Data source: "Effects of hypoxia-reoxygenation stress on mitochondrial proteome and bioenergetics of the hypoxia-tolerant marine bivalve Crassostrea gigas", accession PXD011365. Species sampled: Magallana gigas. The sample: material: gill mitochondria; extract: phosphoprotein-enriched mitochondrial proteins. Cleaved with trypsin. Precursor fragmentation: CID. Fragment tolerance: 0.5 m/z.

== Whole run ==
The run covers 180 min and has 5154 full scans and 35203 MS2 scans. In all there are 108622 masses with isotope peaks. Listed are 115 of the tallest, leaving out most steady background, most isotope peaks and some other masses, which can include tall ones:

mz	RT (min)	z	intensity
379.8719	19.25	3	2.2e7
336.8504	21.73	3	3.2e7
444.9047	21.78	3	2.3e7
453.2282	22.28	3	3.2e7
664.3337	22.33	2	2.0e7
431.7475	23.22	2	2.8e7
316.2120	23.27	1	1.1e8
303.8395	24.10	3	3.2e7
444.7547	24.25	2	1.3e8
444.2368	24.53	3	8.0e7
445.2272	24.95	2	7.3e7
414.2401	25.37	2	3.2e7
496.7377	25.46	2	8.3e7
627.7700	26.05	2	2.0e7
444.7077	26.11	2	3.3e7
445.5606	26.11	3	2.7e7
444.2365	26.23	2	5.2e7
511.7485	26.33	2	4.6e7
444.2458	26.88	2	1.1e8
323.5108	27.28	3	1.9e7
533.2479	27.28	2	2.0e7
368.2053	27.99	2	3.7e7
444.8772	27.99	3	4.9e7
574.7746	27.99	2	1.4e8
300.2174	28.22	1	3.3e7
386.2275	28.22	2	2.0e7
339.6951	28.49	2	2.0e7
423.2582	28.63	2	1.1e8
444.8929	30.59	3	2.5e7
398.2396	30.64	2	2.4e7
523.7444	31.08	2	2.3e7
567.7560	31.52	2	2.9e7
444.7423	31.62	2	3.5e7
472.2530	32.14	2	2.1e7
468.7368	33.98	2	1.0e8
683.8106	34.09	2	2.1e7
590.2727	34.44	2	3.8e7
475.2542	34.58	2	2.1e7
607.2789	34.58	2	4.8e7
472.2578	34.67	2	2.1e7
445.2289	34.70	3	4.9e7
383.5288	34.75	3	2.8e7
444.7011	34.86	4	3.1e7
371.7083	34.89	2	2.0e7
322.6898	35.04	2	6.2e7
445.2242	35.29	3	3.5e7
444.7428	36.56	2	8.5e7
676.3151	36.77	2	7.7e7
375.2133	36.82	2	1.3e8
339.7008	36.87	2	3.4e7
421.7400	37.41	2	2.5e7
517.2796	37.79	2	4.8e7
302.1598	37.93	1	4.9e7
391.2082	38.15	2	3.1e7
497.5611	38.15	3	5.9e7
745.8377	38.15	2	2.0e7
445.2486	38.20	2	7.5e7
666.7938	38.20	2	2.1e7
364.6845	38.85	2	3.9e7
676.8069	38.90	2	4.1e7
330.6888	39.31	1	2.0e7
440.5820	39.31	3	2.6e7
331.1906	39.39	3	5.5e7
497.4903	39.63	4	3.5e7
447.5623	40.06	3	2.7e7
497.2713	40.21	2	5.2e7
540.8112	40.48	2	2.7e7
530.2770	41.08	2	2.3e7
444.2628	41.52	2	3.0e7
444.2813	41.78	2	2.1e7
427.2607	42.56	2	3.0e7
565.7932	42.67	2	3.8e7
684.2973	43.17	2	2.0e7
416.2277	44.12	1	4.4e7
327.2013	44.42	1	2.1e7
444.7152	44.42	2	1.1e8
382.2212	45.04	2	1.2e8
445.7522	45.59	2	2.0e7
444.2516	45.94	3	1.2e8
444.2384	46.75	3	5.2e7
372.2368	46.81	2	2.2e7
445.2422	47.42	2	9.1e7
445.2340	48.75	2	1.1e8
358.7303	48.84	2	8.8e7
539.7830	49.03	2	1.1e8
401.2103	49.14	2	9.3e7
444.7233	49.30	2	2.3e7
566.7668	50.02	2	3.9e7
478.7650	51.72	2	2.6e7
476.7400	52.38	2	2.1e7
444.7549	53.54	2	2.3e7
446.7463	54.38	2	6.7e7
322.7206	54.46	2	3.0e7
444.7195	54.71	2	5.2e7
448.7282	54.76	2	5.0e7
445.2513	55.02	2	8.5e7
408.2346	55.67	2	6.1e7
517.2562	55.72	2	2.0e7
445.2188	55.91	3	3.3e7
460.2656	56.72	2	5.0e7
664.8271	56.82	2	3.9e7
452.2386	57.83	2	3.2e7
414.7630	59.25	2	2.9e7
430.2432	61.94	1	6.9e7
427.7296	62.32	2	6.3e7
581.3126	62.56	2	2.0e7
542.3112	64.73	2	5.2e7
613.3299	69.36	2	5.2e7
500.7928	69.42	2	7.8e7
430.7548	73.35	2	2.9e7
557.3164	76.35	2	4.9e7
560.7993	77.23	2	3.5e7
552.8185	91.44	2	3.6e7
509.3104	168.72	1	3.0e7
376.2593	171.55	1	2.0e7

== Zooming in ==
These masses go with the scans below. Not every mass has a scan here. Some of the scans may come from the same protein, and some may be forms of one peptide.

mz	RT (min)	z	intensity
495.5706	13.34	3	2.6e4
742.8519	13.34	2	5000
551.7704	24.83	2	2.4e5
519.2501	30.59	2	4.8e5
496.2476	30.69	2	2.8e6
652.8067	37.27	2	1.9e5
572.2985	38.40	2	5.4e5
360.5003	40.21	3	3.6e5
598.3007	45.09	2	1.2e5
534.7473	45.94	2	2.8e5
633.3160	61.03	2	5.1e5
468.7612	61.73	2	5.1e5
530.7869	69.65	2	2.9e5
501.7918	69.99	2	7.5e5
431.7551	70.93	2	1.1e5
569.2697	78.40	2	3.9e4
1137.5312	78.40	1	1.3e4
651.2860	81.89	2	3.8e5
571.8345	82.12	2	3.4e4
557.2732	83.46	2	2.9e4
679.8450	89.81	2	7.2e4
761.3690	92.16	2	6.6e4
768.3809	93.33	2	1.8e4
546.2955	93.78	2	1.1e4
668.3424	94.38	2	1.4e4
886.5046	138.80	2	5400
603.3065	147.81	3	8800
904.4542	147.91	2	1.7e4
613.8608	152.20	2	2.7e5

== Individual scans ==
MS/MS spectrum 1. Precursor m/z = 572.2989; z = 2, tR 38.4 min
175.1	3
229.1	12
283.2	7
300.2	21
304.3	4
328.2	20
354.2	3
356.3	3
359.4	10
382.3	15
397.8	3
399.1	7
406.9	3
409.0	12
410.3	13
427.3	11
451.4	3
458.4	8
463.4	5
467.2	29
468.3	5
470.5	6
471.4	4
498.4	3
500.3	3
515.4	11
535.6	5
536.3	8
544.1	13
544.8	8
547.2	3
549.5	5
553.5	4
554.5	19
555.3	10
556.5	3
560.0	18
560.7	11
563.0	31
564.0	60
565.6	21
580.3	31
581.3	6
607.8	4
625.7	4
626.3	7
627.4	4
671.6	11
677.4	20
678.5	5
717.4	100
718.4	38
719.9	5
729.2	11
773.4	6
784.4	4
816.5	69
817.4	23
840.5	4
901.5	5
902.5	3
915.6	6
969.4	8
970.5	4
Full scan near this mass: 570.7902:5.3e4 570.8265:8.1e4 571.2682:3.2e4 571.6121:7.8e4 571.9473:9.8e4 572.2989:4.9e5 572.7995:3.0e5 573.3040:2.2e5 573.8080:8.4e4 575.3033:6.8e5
Peak identities: 175.1 y1; 467.2 y3; 580.3 y4; 717.4 y5; 359.4 y5^2; 816.5 y6; 409.0 y6^2; 915.6 y7; 458.4 y7^2; 515.4 y8^2; 544.1 y9^2; 229.1 b3; 328.2 b4; 427.3 b5; 677.4 b7; 840.5 b8; 969.4 b9; 410.3 b5-NH3; 547.2 b6-NH3; 300.2 a4; 536.3 a6; 563.0 p-H2O^2; 468.3 y3 M+1; 581.3 y4 M+1; 678.5 b7 M+1; 718.4 y5 M+1; 817.4 y6 M+1; 970.5 b9 M+1
Match: GGNVVHLYER (99%)

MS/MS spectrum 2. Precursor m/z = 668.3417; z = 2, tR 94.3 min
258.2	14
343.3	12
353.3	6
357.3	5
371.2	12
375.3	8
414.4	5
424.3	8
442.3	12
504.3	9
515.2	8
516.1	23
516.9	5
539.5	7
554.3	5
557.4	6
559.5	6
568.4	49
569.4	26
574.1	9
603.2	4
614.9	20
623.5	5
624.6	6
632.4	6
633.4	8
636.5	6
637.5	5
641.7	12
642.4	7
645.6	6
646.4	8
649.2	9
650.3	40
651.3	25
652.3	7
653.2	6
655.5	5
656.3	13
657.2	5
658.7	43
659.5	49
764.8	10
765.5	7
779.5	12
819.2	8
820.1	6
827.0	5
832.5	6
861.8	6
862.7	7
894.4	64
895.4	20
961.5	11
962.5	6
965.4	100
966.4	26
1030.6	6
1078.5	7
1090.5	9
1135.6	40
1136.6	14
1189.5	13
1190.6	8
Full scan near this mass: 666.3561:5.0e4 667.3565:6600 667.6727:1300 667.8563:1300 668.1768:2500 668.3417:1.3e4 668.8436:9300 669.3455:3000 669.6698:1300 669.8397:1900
Peak identities: 375.3 y3; 504.3 y4; 651.3 y5; 779.5 y6; 894.4 y7; 965.4 y8; 1078.5 y9; 1135.6 y10; 568.4 y10^2; 258.2 b3; 371.2 b4; 442.3 b5; 557.4 b6; 832.5 b8; 961.5 b9; 1090.5 b10; 1189.5 b11; 357.3 y3-H2O; 633.4 y5-H2O; 353.3 b4-H2O; 424.3 b5-H2O; 343.3 a4; 414.4 a5; 659.5 p-H2O^2; 652.3 y5 M+1; 895.4 y7 M+1; 962.5 b9 M+1; 966.4 y8 M+1; 1136.6 y10 M+1; 1190.6 b11 M+1
Match: SLGLADQFEEVK (99%)

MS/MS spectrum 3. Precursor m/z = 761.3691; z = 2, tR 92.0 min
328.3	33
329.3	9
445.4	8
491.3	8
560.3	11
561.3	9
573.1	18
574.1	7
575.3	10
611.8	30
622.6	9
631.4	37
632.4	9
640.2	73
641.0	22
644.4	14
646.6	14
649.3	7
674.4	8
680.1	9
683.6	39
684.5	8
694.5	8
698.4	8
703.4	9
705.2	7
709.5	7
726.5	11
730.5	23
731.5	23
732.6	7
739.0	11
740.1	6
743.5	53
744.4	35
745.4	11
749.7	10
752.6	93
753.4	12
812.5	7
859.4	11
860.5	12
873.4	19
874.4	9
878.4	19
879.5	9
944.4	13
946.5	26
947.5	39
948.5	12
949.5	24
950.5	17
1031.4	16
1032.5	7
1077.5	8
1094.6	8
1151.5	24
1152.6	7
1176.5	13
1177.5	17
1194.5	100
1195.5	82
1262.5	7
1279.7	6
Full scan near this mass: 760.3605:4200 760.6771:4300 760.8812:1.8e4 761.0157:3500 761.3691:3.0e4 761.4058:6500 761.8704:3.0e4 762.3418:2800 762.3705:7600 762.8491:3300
Peak identities: 328.3 y3; 491.3 y4; 649.3 y6; 878.4 y8; 949.5 y9; 1279.7 y12; 573.1 b5; 644.4 b6; 873.4 b8; 944.4 b9; 1031.4 b10; 1194.5 b11; 560.3 y5-H2O; 1262.5 y12-NH3; 1176.5 b11-H2O; 1177.5 b11-NH3; 752.6 p-H2O^2; 574.1 b5 M+1; 874.4 b8 M+1; 879.5 y8 M+1; 950.5 y9 M+1; 1032.5 b10 M+1; 1195.5 b11 M+1
Match: NQC(cam)GIATQASYPLV (99%)

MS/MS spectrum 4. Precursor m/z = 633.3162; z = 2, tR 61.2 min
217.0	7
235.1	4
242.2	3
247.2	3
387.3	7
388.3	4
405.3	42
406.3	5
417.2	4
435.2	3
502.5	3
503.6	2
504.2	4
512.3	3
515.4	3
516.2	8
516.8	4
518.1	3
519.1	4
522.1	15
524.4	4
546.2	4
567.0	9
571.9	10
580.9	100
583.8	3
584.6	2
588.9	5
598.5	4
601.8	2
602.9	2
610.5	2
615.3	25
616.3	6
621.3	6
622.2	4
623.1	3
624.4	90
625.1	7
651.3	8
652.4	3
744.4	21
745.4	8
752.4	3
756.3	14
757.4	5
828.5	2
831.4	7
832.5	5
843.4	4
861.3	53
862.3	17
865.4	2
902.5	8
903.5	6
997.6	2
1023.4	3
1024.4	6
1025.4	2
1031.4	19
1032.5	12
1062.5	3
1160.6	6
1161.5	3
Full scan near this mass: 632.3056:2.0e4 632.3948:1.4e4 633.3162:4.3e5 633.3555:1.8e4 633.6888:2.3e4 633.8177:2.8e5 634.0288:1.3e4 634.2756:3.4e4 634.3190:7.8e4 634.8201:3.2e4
Peak identities: 235.1 y2; 435.2 y4; 522.1 y5; 651.3 y6; 861.3 y8; 1024.4 y9; 242.2 b2; 405.3 b3; 615.3 b5; 744.4 b6; 831.4 b7; 902.5 b8; 1031.4 b9; 516.2 b9^2; 1160.6 b10; 580.9 b10^2; 217.0 y2-H2O; 504.2 y5-H2O; 843.4 y8-H2O; 387.3 b3-H2O; 571.9 b10-H2O^2; 624.4 p-H2O^2; 406.3 b3 M+1; 616.3 b5 M+1; 652.4 y6 M+1; 745.4 b6 M+1; 832.5 b7 M+1; 862.3 y8 M+1; 1025.4 y9 M+1; 1032.5 b9 M+1; 1161.5 b10 M+1
Match: KLYPIESAEES (99%)

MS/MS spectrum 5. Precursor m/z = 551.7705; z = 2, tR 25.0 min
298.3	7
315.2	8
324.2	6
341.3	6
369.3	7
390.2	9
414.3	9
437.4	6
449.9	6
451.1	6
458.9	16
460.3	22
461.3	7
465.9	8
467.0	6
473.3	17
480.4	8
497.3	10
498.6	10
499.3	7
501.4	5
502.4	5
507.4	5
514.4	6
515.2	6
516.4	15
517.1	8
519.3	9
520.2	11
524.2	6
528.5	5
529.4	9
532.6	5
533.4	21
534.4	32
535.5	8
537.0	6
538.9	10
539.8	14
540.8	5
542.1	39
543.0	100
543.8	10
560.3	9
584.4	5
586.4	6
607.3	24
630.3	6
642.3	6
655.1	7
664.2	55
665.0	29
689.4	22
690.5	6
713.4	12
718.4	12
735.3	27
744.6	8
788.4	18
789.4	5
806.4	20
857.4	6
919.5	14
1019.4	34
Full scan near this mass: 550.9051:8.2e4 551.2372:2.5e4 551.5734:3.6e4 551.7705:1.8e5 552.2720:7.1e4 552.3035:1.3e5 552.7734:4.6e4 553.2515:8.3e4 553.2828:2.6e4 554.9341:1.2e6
Peak identities: 390.2 y3; 560.3 y5; 689.4 y6; 788.4 y7; 458.9 y8^2; 315.2 b3; 414.3 b4; 642.3 b6; 713.4 b7; 298.3 b3-NH3; 543.0 p-H2O^2; 690.5 y6 M+1; 789.4 y7 M+1
Match: DAQVEVANEK (99%)

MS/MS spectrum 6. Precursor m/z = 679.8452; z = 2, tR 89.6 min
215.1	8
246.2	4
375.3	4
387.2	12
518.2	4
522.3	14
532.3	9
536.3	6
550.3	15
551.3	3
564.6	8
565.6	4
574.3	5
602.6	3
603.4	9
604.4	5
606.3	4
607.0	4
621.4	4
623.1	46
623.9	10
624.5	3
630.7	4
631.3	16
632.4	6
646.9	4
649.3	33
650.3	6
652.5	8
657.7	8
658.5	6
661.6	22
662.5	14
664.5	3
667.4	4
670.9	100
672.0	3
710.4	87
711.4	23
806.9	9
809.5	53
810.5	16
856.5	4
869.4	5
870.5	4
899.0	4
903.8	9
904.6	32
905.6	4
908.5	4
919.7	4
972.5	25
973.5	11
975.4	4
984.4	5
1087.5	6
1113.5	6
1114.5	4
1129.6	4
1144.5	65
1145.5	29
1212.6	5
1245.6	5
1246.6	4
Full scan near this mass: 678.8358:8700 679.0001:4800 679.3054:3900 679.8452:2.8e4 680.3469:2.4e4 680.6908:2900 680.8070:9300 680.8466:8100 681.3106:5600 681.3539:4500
Peak identities: 246.2 y2; 375.3 y3; 522.3 y4; 710.4 y6; 809.5 y7; 972.5 y8; 1087.5 y9; 1144.5 y10; 1245.6 y11; 215.1 b2; 387.2 b4; 550.3 b5; 649.3 b6; 984.4 b9; 1113.5 b10; 1212.6 b11; 606.3 y5-NH3; 532.3 b5-H2O; 631.3 b6-H2O; 621.4 a6; 623.1 y11^2 or y5; 670.9 p-H2O^2; 551.3 b5 M+1; 632.4 b6-H2O M+1; 650.3 b6 M+1; 711.4 y6 M+1; 810.5 y7 M+1; 973.5 y8 M+1; 1114.5 b10 M+1; 1145.5 y10 M+1; 1246.6 y11 M+1
Match: LTGDYVSTFEVK (99%)

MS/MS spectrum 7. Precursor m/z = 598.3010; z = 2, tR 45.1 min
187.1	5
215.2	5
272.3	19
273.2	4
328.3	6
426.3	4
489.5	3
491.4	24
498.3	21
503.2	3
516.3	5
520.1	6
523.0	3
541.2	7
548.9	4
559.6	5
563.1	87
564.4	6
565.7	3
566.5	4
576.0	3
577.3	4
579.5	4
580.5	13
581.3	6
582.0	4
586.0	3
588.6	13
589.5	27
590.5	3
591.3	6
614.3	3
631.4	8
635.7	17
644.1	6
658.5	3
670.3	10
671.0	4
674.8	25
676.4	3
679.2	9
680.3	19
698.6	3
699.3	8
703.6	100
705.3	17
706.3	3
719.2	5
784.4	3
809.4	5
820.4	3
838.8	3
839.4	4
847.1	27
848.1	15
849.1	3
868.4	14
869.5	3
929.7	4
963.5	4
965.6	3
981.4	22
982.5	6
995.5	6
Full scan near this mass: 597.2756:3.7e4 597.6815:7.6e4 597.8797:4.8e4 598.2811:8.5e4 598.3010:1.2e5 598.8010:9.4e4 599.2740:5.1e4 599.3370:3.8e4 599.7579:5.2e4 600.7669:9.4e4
Peak identities: 520.1 y4; 591.3 y5; 705.3 y6; 868.4 y7; 981.4 y8; 215.2 b2; 328.3 b3; 676.4 b6; 503.2 y4-NH3; 963.5 y8-H2O; 187.1 a2; 577.3 a5; 491.4 b4 or y8^2; 589.5 p-H2O^2; 706.3 y6 M+1; 869.5 y7 M+1; 982.5 y8 M+1
Match: TILYNAC(cam)ANR (90%)

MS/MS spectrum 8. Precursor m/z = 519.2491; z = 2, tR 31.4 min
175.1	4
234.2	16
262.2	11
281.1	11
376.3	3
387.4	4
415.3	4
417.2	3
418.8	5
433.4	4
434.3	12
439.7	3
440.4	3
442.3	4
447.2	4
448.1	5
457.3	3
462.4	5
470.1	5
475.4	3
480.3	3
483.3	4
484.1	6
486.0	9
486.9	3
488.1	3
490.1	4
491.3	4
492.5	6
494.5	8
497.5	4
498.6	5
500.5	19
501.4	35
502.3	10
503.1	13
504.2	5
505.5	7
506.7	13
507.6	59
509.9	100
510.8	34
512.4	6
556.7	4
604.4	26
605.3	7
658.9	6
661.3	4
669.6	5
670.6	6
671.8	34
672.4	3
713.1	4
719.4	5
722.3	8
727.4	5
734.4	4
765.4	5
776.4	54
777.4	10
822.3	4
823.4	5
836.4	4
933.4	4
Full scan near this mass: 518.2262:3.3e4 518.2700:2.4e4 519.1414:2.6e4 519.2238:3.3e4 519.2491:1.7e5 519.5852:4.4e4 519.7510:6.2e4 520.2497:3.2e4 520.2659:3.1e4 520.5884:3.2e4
Peak identities: none
Match: unknown

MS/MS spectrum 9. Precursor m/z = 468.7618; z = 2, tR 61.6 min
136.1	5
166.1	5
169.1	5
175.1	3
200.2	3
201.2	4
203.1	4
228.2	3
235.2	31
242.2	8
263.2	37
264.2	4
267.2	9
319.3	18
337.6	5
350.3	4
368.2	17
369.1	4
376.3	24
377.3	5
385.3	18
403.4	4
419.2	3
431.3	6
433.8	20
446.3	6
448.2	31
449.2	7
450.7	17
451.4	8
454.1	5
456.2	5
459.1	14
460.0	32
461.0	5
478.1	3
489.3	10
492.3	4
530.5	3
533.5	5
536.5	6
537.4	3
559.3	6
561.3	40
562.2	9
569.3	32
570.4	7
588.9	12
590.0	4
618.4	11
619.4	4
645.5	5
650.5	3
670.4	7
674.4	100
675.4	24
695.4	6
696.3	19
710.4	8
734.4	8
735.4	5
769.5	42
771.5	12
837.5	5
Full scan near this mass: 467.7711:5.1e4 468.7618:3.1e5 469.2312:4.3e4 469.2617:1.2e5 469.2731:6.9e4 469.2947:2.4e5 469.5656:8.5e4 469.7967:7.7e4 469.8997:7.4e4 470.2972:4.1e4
Peak identities: 175.1 y1; 319.3 y3; 448.2 y4; 561.3 y5; 674.4 y6; 837.5 y7; 263.2 b2; 376.3 b3; 489.3 b4; 618.4 b5; 675.4 b6; 431.3 y4-NH3; 235.2 a2; 734.4 a7; 460.0 p-H2O^2; 136.1 Y immonium; 377.3 b3 M+1; 449.2 y4 M+1; 562.2 y5 M+1; 619.4 b5 M+1
Match: VYLLEGSR (99%)

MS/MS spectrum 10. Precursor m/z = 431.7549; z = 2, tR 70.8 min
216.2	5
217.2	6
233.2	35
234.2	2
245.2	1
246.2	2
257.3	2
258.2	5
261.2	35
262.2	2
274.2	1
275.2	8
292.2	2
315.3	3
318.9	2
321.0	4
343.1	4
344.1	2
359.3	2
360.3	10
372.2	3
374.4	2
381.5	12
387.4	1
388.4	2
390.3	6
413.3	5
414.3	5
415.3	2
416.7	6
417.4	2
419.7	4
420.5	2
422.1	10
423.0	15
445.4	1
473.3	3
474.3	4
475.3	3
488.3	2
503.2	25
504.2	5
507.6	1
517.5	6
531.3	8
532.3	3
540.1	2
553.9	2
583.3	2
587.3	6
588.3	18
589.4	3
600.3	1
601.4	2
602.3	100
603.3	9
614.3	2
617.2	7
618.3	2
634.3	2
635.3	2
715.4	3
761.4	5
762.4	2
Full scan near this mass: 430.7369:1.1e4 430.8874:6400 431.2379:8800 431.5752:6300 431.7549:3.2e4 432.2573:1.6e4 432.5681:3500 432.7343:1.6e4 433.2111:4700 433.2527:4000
Peak identities: 275.2 y2; 390.3 y3; 503.2 y4; 602.3 y5; 715.4 y6; 261.2 b2; 360.3 b3; 473.3 b4; 588.3 b5; 257.3 y2-H2O; 258.2 y2-NH3; 372.2 y3-H2O; 233.2 a2; 423.0 p-H2O^2; 504.2 y4 M+1; 589.4 b5 M+1; 603.3 y5 M+1
Match: FLVLDQK (99%)

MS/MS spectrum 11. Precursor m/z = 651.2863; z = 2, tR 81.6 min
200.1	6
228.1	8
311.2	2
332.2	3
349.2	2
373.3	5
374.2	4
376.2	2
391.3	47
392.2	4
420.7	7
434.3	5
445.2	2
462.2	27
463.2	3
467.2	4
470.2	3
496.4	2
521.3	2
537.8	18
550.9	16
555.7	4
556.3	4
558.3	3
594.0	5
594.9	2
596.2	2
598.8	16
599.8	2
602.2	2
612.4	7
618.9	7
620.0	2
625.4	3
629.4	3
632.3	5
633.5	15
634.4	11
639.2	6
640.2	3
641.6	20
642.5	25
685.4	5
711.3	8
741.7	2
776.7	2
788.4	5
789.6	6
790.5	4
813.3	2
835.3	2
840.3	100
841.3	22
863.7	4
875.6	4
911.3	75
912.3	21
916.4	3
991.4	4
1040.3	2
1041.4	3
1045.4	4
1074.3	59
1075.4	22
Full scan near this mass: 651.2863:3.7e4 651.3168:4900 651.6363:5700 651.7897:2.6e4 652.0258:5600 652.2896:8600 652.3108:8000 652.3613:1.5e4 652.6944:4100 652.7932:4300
Peak identities: 467.2 y3; 596.2 y4; 840.3 y6; 911.3 y7; 1074.3 y8; 537.8 y8^2; 228.1 b2; 391.3 b3; 462.2 b4; 835.3 b7; 373.3 b3-H2O; 445.2 b4-NH3; 200.1 a2; 434.3 a4; 642.5 p-H2O^2; 392.2 b3 M+1; 463.2 b4 M+1; 841.3 y6 M+1; 912.3 y7 M+1; 1075.4 y8 M+1
Match: NLYAPFEC(cam)C(cam)K (99%)

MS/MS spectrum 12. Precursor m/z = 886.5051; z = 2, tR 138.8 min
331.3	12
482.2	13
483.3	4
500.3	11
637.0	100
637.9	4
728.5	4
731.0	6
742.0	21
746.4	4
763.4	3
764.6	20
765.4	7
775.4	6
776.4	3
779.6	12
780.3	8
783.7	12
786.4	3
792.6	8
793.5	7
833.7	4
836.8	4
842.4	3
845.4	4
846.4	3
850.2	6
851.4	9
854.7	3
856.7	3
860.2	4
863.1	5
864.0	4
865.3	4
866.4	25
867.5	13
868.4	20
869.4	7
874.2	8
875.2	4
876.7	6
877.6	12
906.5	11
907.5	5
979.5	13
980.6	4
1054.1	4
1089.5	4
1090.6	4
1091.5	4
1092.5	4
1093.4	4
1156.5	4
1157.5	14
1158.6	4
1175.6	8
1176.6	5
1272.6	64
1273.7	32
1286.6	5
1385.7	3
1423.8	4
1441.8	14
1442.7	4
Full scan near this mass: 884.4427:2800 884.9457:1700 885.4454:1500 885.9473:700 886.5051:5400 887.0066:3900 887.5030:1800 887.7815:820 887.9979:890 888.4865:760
Peak identities: 331.3 y3; 866.4 y8; 979.5 y9; 1175.6 y11; 1272.6 y12; 637.0 y12^2; 1385.7 y13; 742.0 y14^2; 792.6 y15^2; 500.3 b5; 906.5 b9; 1441.8 b14; 783.7 y15-H2O^2; 482.2 b5-H2O; 775.4 b8-H2O; 1423.8 b14-H2O; 877.6 p-H2O^2; 483.3 b5-H2O M+1; 776.4 b8-H2O M+1; 867.5 y8 M+1; 907.5 b9 M+1; 980.6 y9 M+1; 1176.6 y11 M+1; 1273.7 y12 M+1; 1442.7 b14 M+1
Match: MGTPLPPVLPPELVPSK (99%)

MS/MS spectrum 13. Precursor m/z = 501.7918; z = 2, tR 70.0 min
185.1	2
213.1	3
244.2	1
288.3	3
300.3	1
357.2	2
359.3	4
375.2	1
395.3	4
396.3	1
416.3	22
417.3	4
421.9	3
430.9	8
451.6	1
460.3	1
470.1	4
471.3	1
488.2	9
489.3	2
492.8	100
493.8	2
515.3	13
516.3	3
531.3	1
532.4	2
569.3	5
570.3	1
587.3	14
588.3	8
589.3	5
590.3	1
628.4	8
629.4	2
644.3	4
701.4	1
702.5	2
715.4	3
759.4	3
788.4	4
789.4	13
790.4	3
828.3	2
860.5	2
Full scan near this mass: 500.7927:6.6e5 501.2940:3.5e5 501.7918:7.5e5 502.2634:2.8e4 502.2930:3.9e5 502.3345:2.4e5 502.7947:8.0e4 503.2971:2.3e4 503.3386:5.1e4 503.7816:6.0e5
Peak identities: 288.3 y2; 359.3 y3; 416.3 y4; 515.3 y5; 628.4 y6; 759.4 y7; 860.5 y8; 430.9 y8^2; 488.2 b5; 587.3 b6; 644.3 b7; 715.4 b8; 828.3 b9; 470.1 b5-H2O; 569.3 b6-H2O; 492.8 p-H2O^2; 417.3 y4 M+1; 471.3 b5-H2O M+1; 489.3 b5 M+1; 516.3 y5 M+1; 570.3 b6-H2O M+1; 629.4 y6 M+1
Match: AATMLVGALR (99%)

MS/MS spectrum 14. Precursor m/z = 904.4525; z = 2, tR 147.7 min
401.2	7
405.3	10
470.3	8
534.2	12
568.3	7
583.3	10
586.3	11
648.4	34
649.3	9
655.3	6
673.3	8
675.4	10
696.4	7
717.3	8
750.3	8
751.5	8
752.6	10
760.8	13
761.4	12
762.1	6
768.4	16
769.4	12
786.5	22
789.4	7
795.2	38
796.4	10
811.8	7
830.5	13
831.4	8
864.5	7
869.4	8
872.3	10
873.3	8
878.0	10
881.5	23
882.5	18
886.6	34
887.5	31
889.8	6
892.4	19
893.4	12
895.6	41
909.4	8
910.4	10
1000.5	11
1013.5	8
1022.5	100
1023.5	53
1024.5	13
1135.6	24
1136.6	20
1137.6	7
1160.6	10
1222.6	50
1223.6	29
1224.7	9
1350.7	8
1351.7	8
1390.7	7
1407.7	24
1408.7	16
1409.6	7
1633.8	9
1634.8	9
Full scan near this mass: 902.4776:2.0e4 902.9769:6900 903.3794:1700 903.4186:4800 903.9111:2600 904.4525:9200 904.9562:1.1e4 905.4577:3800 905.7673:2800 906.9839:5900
Peak identities: 405.3 y3; 534.2 y4; 648.4 y5; 795.2 y6; 909.4 y7; 1022.5 y8; 1135.6 y9; 1222.6 y10; 1350.7 y11; 1407.7 y12; 401.2 b4; 586.3 b6; 673.3 b7; 786.5 b8; 1013.5 b10; 1160.6 b11; 1633.8 b15; 892.4 y7-NH3; 1390.7 y12-NH3; 655.3 b7-H2O; 768.4 b8-H2O; 881.5 b9-H2O; 895.6 p-H2O^2; 649.3 y5 M+1; 796.4 y6 M+1; 893.4 y7-NH3 M+1; 1023.5 y8 M+1; 1136.6 y9 M+1; 1223.6 y10 M+1; 1351.7 y11 M+1; 1408.7 y12 M+1; 1634.8 b15 M+1
Match: TGEIGQSIINFNEMVR (99%)

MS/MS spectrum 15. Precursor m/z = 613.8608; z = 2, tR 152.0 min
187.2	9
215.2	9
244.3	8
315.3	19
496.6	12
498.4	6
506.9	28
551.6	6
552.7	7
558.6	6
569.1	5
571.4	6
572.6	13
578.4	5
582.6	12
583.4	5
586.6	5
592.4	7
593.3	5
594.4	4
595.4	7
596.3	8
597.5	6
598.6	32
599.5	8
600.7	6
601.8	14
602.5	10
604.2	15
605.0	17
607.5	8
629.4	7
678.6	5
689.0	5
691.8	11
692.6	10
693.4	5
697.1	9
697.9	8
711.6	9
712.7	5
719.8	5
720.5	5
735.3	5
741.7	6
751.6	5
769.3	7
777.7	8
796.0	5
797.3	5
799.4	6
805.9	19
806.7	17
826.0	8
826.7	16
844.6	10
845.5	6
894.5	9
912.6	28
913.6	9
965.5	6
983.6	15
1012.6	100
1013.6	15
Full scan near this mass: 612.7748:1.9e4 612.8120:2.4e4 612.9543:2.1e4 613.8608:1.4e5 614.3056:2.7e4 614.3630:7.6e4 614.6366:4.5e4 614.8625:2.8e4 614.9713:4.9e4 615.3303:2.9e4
Peak identities: 244.3 y2; 315.3 y3; 598.6 y6; 711.6 y7; 826.7 y8; 1012.6 y9; 506.9 y9^2; 215.2 b2; 629.4 b5; 799.4 b7; 912.6 b8; 983.6 b9; 965.5 b9-H2O; 187.2 a2; 605.0 p-H2O^2; 599.5 y6 M+1; 712.7 y7 M+1; 913.6 b8 M+1; 1013.6 y9 M+1
Match: TIWDLGLLAPK (99%)

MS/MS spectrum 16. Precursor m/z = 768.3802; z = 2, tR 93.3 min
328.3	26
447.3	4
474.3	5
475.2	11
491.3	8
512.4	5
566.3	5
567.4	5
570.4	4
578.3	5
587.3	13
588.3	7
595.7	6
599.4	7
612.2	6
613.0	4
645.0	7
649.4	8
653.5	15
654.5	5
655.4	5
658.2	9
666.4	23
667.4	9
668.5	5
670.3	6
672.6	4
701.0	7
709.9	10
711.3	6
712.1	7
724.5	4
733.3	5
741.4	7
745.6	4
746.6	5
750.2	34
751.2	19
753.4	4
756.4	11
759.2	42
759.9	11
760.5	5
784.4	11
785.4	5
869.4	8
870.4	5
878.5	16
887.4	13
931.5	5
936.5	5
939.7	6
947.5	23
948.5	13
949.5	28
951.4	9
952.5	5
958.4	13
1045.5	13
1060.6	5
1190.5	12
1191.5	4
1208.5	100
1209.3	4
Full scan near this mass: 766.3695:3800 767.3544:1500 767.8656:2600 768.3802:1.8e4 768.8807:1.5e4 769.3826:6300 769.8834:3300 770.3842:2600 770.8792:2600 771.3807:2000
Relative to scan 3, the neutral mass is about 14.02 Da heavier. The peaks in common include that scan's y3, y4, y6, y8 and y9. Shifted by that mass: that scan's b5 to 587.3, b6 to 658.2, b8 to 887.4, b9 to 958.4, b10 to 1045.5.
Peak identities: 328.3 y3; 491.3 y4; 578.3 y5; 649.4 y6; 878.5 y8; 949.5 y9; 587.3 b5; 658.2 b6; 887.4 b8; 958.4 b9; 1045.5 b10; 1208.5 b11; 931.5 y9-H2O; 570.4 b5-NH3; 741.4 b7-H2O; 869.4 b8-H2O; 1190.5 b11-H2O; 759.2 p-H2O^2; 1209.3 b11 M+1
Match: NQC(pam)GIATQASYPLV (70%)

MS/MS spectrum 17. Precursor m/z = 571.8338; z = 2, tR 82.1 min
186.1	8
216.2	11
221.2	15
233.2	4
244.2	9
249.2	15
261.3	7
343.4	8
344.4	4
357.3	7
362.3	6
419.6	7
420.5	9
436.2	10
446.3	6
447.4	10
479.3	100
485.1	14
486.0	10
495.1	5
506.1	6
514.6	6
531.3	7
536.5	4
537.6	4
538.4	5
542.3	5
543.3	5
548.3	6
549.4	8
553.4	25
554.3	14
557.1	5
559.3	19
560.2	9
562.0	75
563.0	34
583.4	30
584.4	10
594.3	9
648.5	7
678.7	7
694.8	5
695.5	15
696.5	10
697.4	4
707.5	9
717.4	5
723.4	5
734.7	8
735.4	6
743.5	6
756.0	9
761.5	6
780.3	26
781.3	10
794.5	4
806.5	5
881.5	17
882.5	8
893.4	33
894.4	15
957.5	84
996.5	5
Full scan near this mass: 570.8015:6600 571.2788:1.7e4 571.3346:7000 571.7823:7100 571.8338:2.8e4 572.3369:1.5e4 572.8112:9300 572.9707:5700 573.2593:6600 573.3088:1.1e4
Peak identities: 436.2 y4; 549.4 y5; 648.5 y6; 761.5 y7; 957.5 y9; 479.3 y9^2; 186.1 b2; 495.1 b5; 594.3 b6; 707.5 b7; 794.5 b8; 996.5 b10; 531.3 y5-H2O; 743.5 y7-H2O
Match: GQPVLVLSAMK (99%)

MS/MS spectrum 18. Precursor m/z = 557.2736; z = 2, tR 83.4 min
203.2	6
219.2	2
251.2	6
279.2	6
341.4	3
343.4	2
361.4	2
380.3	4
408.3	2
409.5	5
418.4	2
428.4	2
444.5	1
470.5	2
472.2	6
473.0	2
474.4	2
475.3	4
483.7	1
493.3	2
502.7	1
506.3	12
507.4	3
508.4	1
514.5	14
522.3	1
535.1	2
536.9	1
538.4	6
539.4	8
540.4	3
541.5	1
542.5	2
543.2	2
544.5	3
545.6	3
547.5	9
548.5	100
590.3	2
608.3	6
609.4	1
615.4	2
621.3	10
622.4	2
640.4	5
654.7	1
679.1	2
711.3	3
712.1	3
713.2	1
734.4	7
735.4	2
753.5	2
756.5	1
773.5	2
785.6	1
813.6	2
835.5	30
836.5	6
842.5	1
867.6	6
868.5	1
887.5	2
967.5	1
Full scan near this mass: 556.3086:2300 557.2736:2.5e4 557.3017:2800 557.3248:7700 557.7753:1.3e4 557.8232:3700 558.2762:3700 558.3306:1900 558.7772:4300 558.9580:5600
Peak identities: 506.3 y4; 621.3 y5; 734.4 y6; 835.5 y7; 279.2 b2; 380.3 b3; 493.3 b4; 608.3 b5; 475.3 b4-H2O; 251.2 a2; 548.5 p-H2O^2; 507.4 y4 M+1; 609.4 b5 M+1; 622.4 y5 M+1; 735.4 y6 M+1; 836.5 y7 M+1
Match: FMTLDPAYR (99%)

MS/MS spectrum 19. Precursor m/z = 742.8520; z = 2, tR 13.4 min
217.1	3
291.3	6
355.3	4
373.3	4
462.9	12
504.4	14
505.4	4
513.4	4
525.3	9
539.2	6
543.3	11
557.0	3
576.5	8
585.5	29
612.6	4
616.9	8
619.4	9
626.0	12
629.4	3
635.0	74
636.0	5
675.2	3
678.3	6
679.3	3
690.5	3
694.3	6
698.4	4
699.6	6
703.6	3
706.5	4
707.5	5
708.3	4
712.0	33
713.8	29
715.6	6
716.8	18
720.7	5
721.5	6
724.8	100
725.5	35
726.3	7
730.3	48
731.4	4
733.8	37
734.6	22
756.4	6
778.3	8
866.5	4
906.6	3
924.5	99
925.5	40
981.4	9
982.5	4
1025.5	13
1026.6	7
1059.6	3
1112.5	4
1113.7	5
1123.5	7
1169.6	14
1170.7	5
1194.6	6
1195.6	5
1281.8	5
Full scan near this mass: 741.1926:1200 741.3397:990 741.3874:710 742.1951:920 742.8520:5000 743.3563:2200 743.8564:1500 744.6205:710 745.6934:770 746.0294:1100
Peak identities: 291.3 y3; 504.4 y6; 619.4 y7; 756.4 y8; 924.5 y10; 462.9 y10^2; 1025.5 y11; 513.4 y11^2; 1112.5 y12; 1169.6 y13; 585.5 y13^2; 635.0 y14^2; 217.1 b2; 373.3 b4; 866.5 b9; 981.4 b10; 1123.5 b12; 1194.6 b13; 626.0 y14-H2O^2; 543.3 b6-H2O; 733.8 p-H2O^2; 505.4 y6 M+1; 925.5 y10 M+1; 982.5 b10 M+1; 1026.6 y11 M+1; 1170.7 y13 M+1; 1195.6 b13 M+1
Match: SEVGSTPAHDAAASGK (99%)

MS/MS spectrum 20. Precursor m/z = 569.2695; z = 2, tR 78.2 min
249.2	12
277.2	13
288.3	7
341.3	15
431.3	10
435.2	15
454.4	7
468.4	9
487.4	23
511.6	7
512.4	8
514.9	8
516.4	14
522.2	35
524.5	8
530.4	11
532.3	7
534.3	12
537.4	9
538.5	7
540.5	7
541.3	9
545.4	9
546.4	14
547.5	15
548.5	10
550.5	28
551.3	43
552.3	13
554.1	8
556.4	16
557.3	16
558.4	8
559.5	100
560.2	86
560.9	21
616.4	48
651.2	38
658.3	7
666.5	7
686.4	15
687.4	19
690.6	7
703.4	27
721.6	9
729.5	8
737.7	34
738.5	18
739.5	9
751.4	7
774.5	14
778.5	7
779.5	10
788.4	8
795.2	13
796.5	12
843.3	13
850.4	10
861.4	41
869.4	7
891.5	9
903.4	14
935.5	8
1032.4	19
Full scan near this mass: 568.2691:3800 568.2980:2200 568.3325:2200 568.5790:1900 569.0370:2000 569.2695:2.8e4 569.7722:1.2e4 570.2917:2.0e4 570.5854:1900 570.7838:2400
Against scan 4, the neutral mass is about 128.09 Da lighter. Recurring here: scan 4's y4, y5, y6 and y8. Moved by the same mass: scan 4's b3 to 277.2 (b2 here), b5 to 487.4 (b4 here), b6 to 616.4 (b5 here), b7 to 703.4 (b6 here), b8 to 774.5 (b7 here).
Peak identities: 435.2 y4; 522.2 y5; 651.2 y6; 861.4 y8; 277.2 b2; 487.4 b4; 616.4 b5; 703.4 b6; 774.5 b7; 903.4 b8; 1032.4 b9; 843.3 y8-H2O; 249.2 a2; 560.2 p-H2O^2
Match: LYPIESAEES (99%)

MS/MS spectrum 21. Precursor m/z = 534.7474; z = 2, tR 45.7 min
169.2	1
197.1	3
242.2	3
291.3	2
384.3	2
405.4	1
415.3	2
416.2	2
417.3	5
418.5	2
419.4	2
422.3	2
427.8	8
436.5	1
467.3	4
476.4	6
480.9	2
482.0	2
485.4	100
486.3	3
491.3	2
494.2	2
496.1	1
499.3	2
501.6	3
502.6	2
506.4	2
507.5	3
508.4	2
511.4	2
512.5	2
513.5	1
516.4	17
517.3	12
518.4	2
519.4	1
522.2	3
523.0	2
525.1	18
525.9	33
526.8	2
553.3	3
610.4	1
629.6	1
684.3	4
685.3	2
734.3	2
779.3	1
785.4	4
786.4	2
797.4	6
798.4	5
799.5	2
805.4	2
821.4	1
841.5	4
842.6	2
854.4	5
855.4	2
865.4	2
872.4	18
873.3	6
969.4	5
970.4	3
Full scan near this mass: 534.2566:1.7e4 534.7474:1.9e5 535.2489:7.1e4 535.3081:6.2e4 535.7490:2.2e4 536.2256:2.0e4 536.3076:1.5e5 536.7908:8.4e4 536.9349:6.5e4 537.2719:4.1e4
Peak identities: 422.3 y4; 553.3 y5; 684.3 y6; 785.4 y7; 872.4 y8; 969.4 y9; 485.4 y9^2; 197.1 b2; 516.4 b5; 854.4 y8-H2O; 427.8 y8-H2O^2; 525.9 p-H2O^2; 685.3 y6 M+1; 786.4 y7 M+1; 873.3 y8 M+1; 970.4 y9 M+1
Match: VPSTMMMSGK (99%)

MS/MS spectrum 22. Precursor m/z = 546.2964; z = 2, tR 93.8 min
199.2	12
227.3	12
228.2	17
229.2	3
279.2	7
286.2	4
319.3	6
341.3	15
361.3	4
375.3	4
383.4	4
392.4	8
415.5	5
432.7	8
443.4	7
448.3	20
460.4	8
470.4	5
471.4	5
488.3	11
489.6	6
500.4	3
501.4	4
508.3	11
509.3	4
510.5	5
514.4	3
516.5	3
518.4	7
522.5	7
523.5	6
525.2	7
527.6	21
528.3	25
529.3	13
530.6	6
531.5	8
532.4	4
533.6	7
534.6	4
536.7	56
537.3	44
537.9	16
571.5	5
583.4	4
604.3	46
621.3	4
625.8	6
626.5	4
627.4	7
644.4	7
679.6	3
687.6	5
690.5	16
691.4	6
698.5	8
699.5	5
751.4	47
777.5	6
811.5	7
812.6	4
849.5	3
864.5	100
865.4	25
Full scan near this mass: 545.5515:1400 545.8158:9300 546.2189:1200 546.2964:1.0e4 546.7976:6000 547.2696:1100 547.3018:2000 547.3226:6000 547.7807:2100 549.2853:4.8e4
Peak identities: 319.3 y3; 448.3 y4; 604.3 y6; 751.4 y7; 864.5 y8; 432.7 y8^2; 228.2 b2; 341.3 b3; 488.3 b4; 644.4 b6; 470.4 b4-H2O; 471.4 b4-NH3; 528.3 b5-NH3; 627.4 b6-NH3; 460.4 a4; 537.3 p-H2O^2; 865.4 y8 M+1
Match: INLFGVESGR (99%)

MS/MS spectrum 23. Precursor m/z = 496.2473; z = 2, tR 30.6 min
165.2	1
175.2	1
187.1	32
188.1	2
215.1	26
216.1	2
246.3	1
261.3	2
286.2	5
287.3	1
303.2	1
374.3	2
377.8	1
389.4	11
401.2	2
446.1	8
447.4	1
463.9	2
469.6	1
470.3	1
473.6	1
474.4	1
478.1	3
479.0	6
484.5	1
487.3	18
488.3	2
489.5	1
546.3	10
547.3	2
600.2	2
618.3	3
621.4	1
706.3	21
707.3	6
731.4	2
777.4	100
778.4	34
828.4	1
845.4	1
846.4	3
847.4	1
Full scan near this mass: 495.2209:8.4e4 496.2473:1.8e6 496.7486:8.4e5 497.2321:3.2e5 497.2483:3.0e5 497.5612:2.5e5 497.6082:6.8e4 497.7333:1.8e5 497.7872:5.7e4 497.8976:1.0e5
Peak identities: 374.3 y3; 546.3 y5; 706.3 y6; 777.4 y7; 389.4 y7^2; 215.1 b2; 286.2 b3; 618.3 b6; 600.2 b6-H2O; 187.1 a2; 487.3 p-H2O^2; 547.3 y5 M+1; 707.3 y6 M+1; 778.4 y7 M+1
Match: TLAC(cam)GDLNK (99%)

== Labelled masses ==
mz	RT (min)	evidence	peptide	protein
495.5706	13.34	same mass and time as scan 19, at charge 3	SEVGSTPAHDAAASGK	Espin (K1RMU7)
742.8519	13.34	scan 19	SEVGSTPAHDAAASGK	Espin (K1RMU7)
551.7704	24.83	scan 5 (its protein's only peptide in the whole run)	DAQVEVANEK	Uncharacterized protein (A0A8W8L5Y1) (rests on one peptide)
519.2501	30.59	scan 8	unassigned	-
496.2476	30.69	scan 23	TLAC(cam)GDLNK	pyruvate carboxylase (K1QHI5)
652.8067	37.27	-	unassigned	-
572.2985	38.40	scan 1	GGNVVHLYER	pyruvate carboxylase (K1QHI5)
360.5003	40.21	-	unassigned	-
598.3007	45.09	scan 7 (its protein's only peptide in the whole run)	TILYNAC(cam)ANR	Uncharacterized protein (A0A8W8MJI1) (rests on one peptide)
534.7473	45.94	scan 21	VPSTMMMSGK	Caffeoyl-CoA O-methyltransferase (A0A8W8I1H5)
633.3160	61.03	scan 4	KLYPIESAEES	Cytochrome b-c1 complex subunit 9 (K1QVJ4)
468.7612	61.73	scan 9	VYLLEGSR	Synaptophysin (K1RPP1)
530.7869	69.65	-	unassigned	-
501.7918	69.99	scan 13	AATMLVGALR	pyruvate carboxylase (K1QHI5)
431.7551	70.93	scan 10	FLVLDQK	Espin (K1RMU7)
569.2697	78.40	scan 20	LYPIESAEES	Cytochrome b-c1 complex subunit 9 (K1QVJ4)
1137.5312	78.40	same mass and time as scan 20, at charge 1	LYPIESAEES	Cytochrome b-c1 complex subunit 9 (K1QVJ4)
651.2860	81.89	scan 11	NLYAPFEC(cam)C(cam)K	pyruvate carboxylase (K1QHI5)
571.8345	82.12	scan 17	GQPVLVLSAMK	pyruvate carboxylase (K1QHI5)
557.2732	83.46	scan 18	FMTLDPAYR	a variant or close relative of Caffeoyl-CoA O-methyltransferase (A0A8W8I1H5)
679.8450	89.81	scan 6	LTGDYVSTFEVK	fumarate hydratase (A0A8W8K252)
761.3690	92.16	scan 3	NQC(cam)GIATQASYPLV	Cathepsin L (A0A8W8J5G8)
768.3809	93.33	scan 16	NQC(pam)GIATQASYPLV (uncertain)	Cathepsin L (A0A8W8J5G8), if the peptide is right
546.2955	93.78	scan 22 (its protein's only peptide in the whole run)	INLFGVESGR	WD repeat-containing protein 61 (K1PB30) (rests on one peptide)
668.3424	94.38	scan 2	SLGLADQFEEVK	pyruvate carboxylase (K1QHI5)
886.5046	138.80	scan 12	MGTPLPPVLPPELVPSK	Intersectin-1 (A0A8W8J4F6)
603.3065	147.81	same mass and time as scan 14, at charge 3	TGEIGQSIINFNEMVR	Caffeoyl-CoA O-methyltransferase (A0A8W8I1H5)
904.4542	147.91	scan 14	TGEIGQSIINFNEMVR	Caffeoyl-CoA O-methyltransferase (A0A8W8I1H5)
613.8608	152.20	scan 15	TIWDLGLLAPK	Caffeoyl-CoA O-methyltransferase (A0A8W8I1H5)

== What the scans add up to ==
- Scans 1, 2, 11, 13, 17 and 23: 6 peptides of pyruvate carboxylase (CGI_10017251, K1QHI5, Magallana gigas). These scans cover residues 439-448, 945-954, 1037-1046, 1074-1085, 1256-1264 and 1328-1338 of its 1374 residues.
- Scans 4 and 20: 2 peptides of Cytochrome b-c1 complex subunit 9 (CGI_10008752, K1QVJ4, Magallana gigas). These scans cover residues 55-65 of its 90 residues.
- Scans 10 and 19: 2 peptides of Espin (CGI_10022140, K1RMU7, Magallana gigas). These scans cover residues 66-81 and 225-231 of its 752 residues.
- Scans 14, 15, 18 and 21: 4 peptides of Caffeoyl-CoA O-methyltransferase (A0A8W8I1H5, Magallana gigas) or of its close relatives.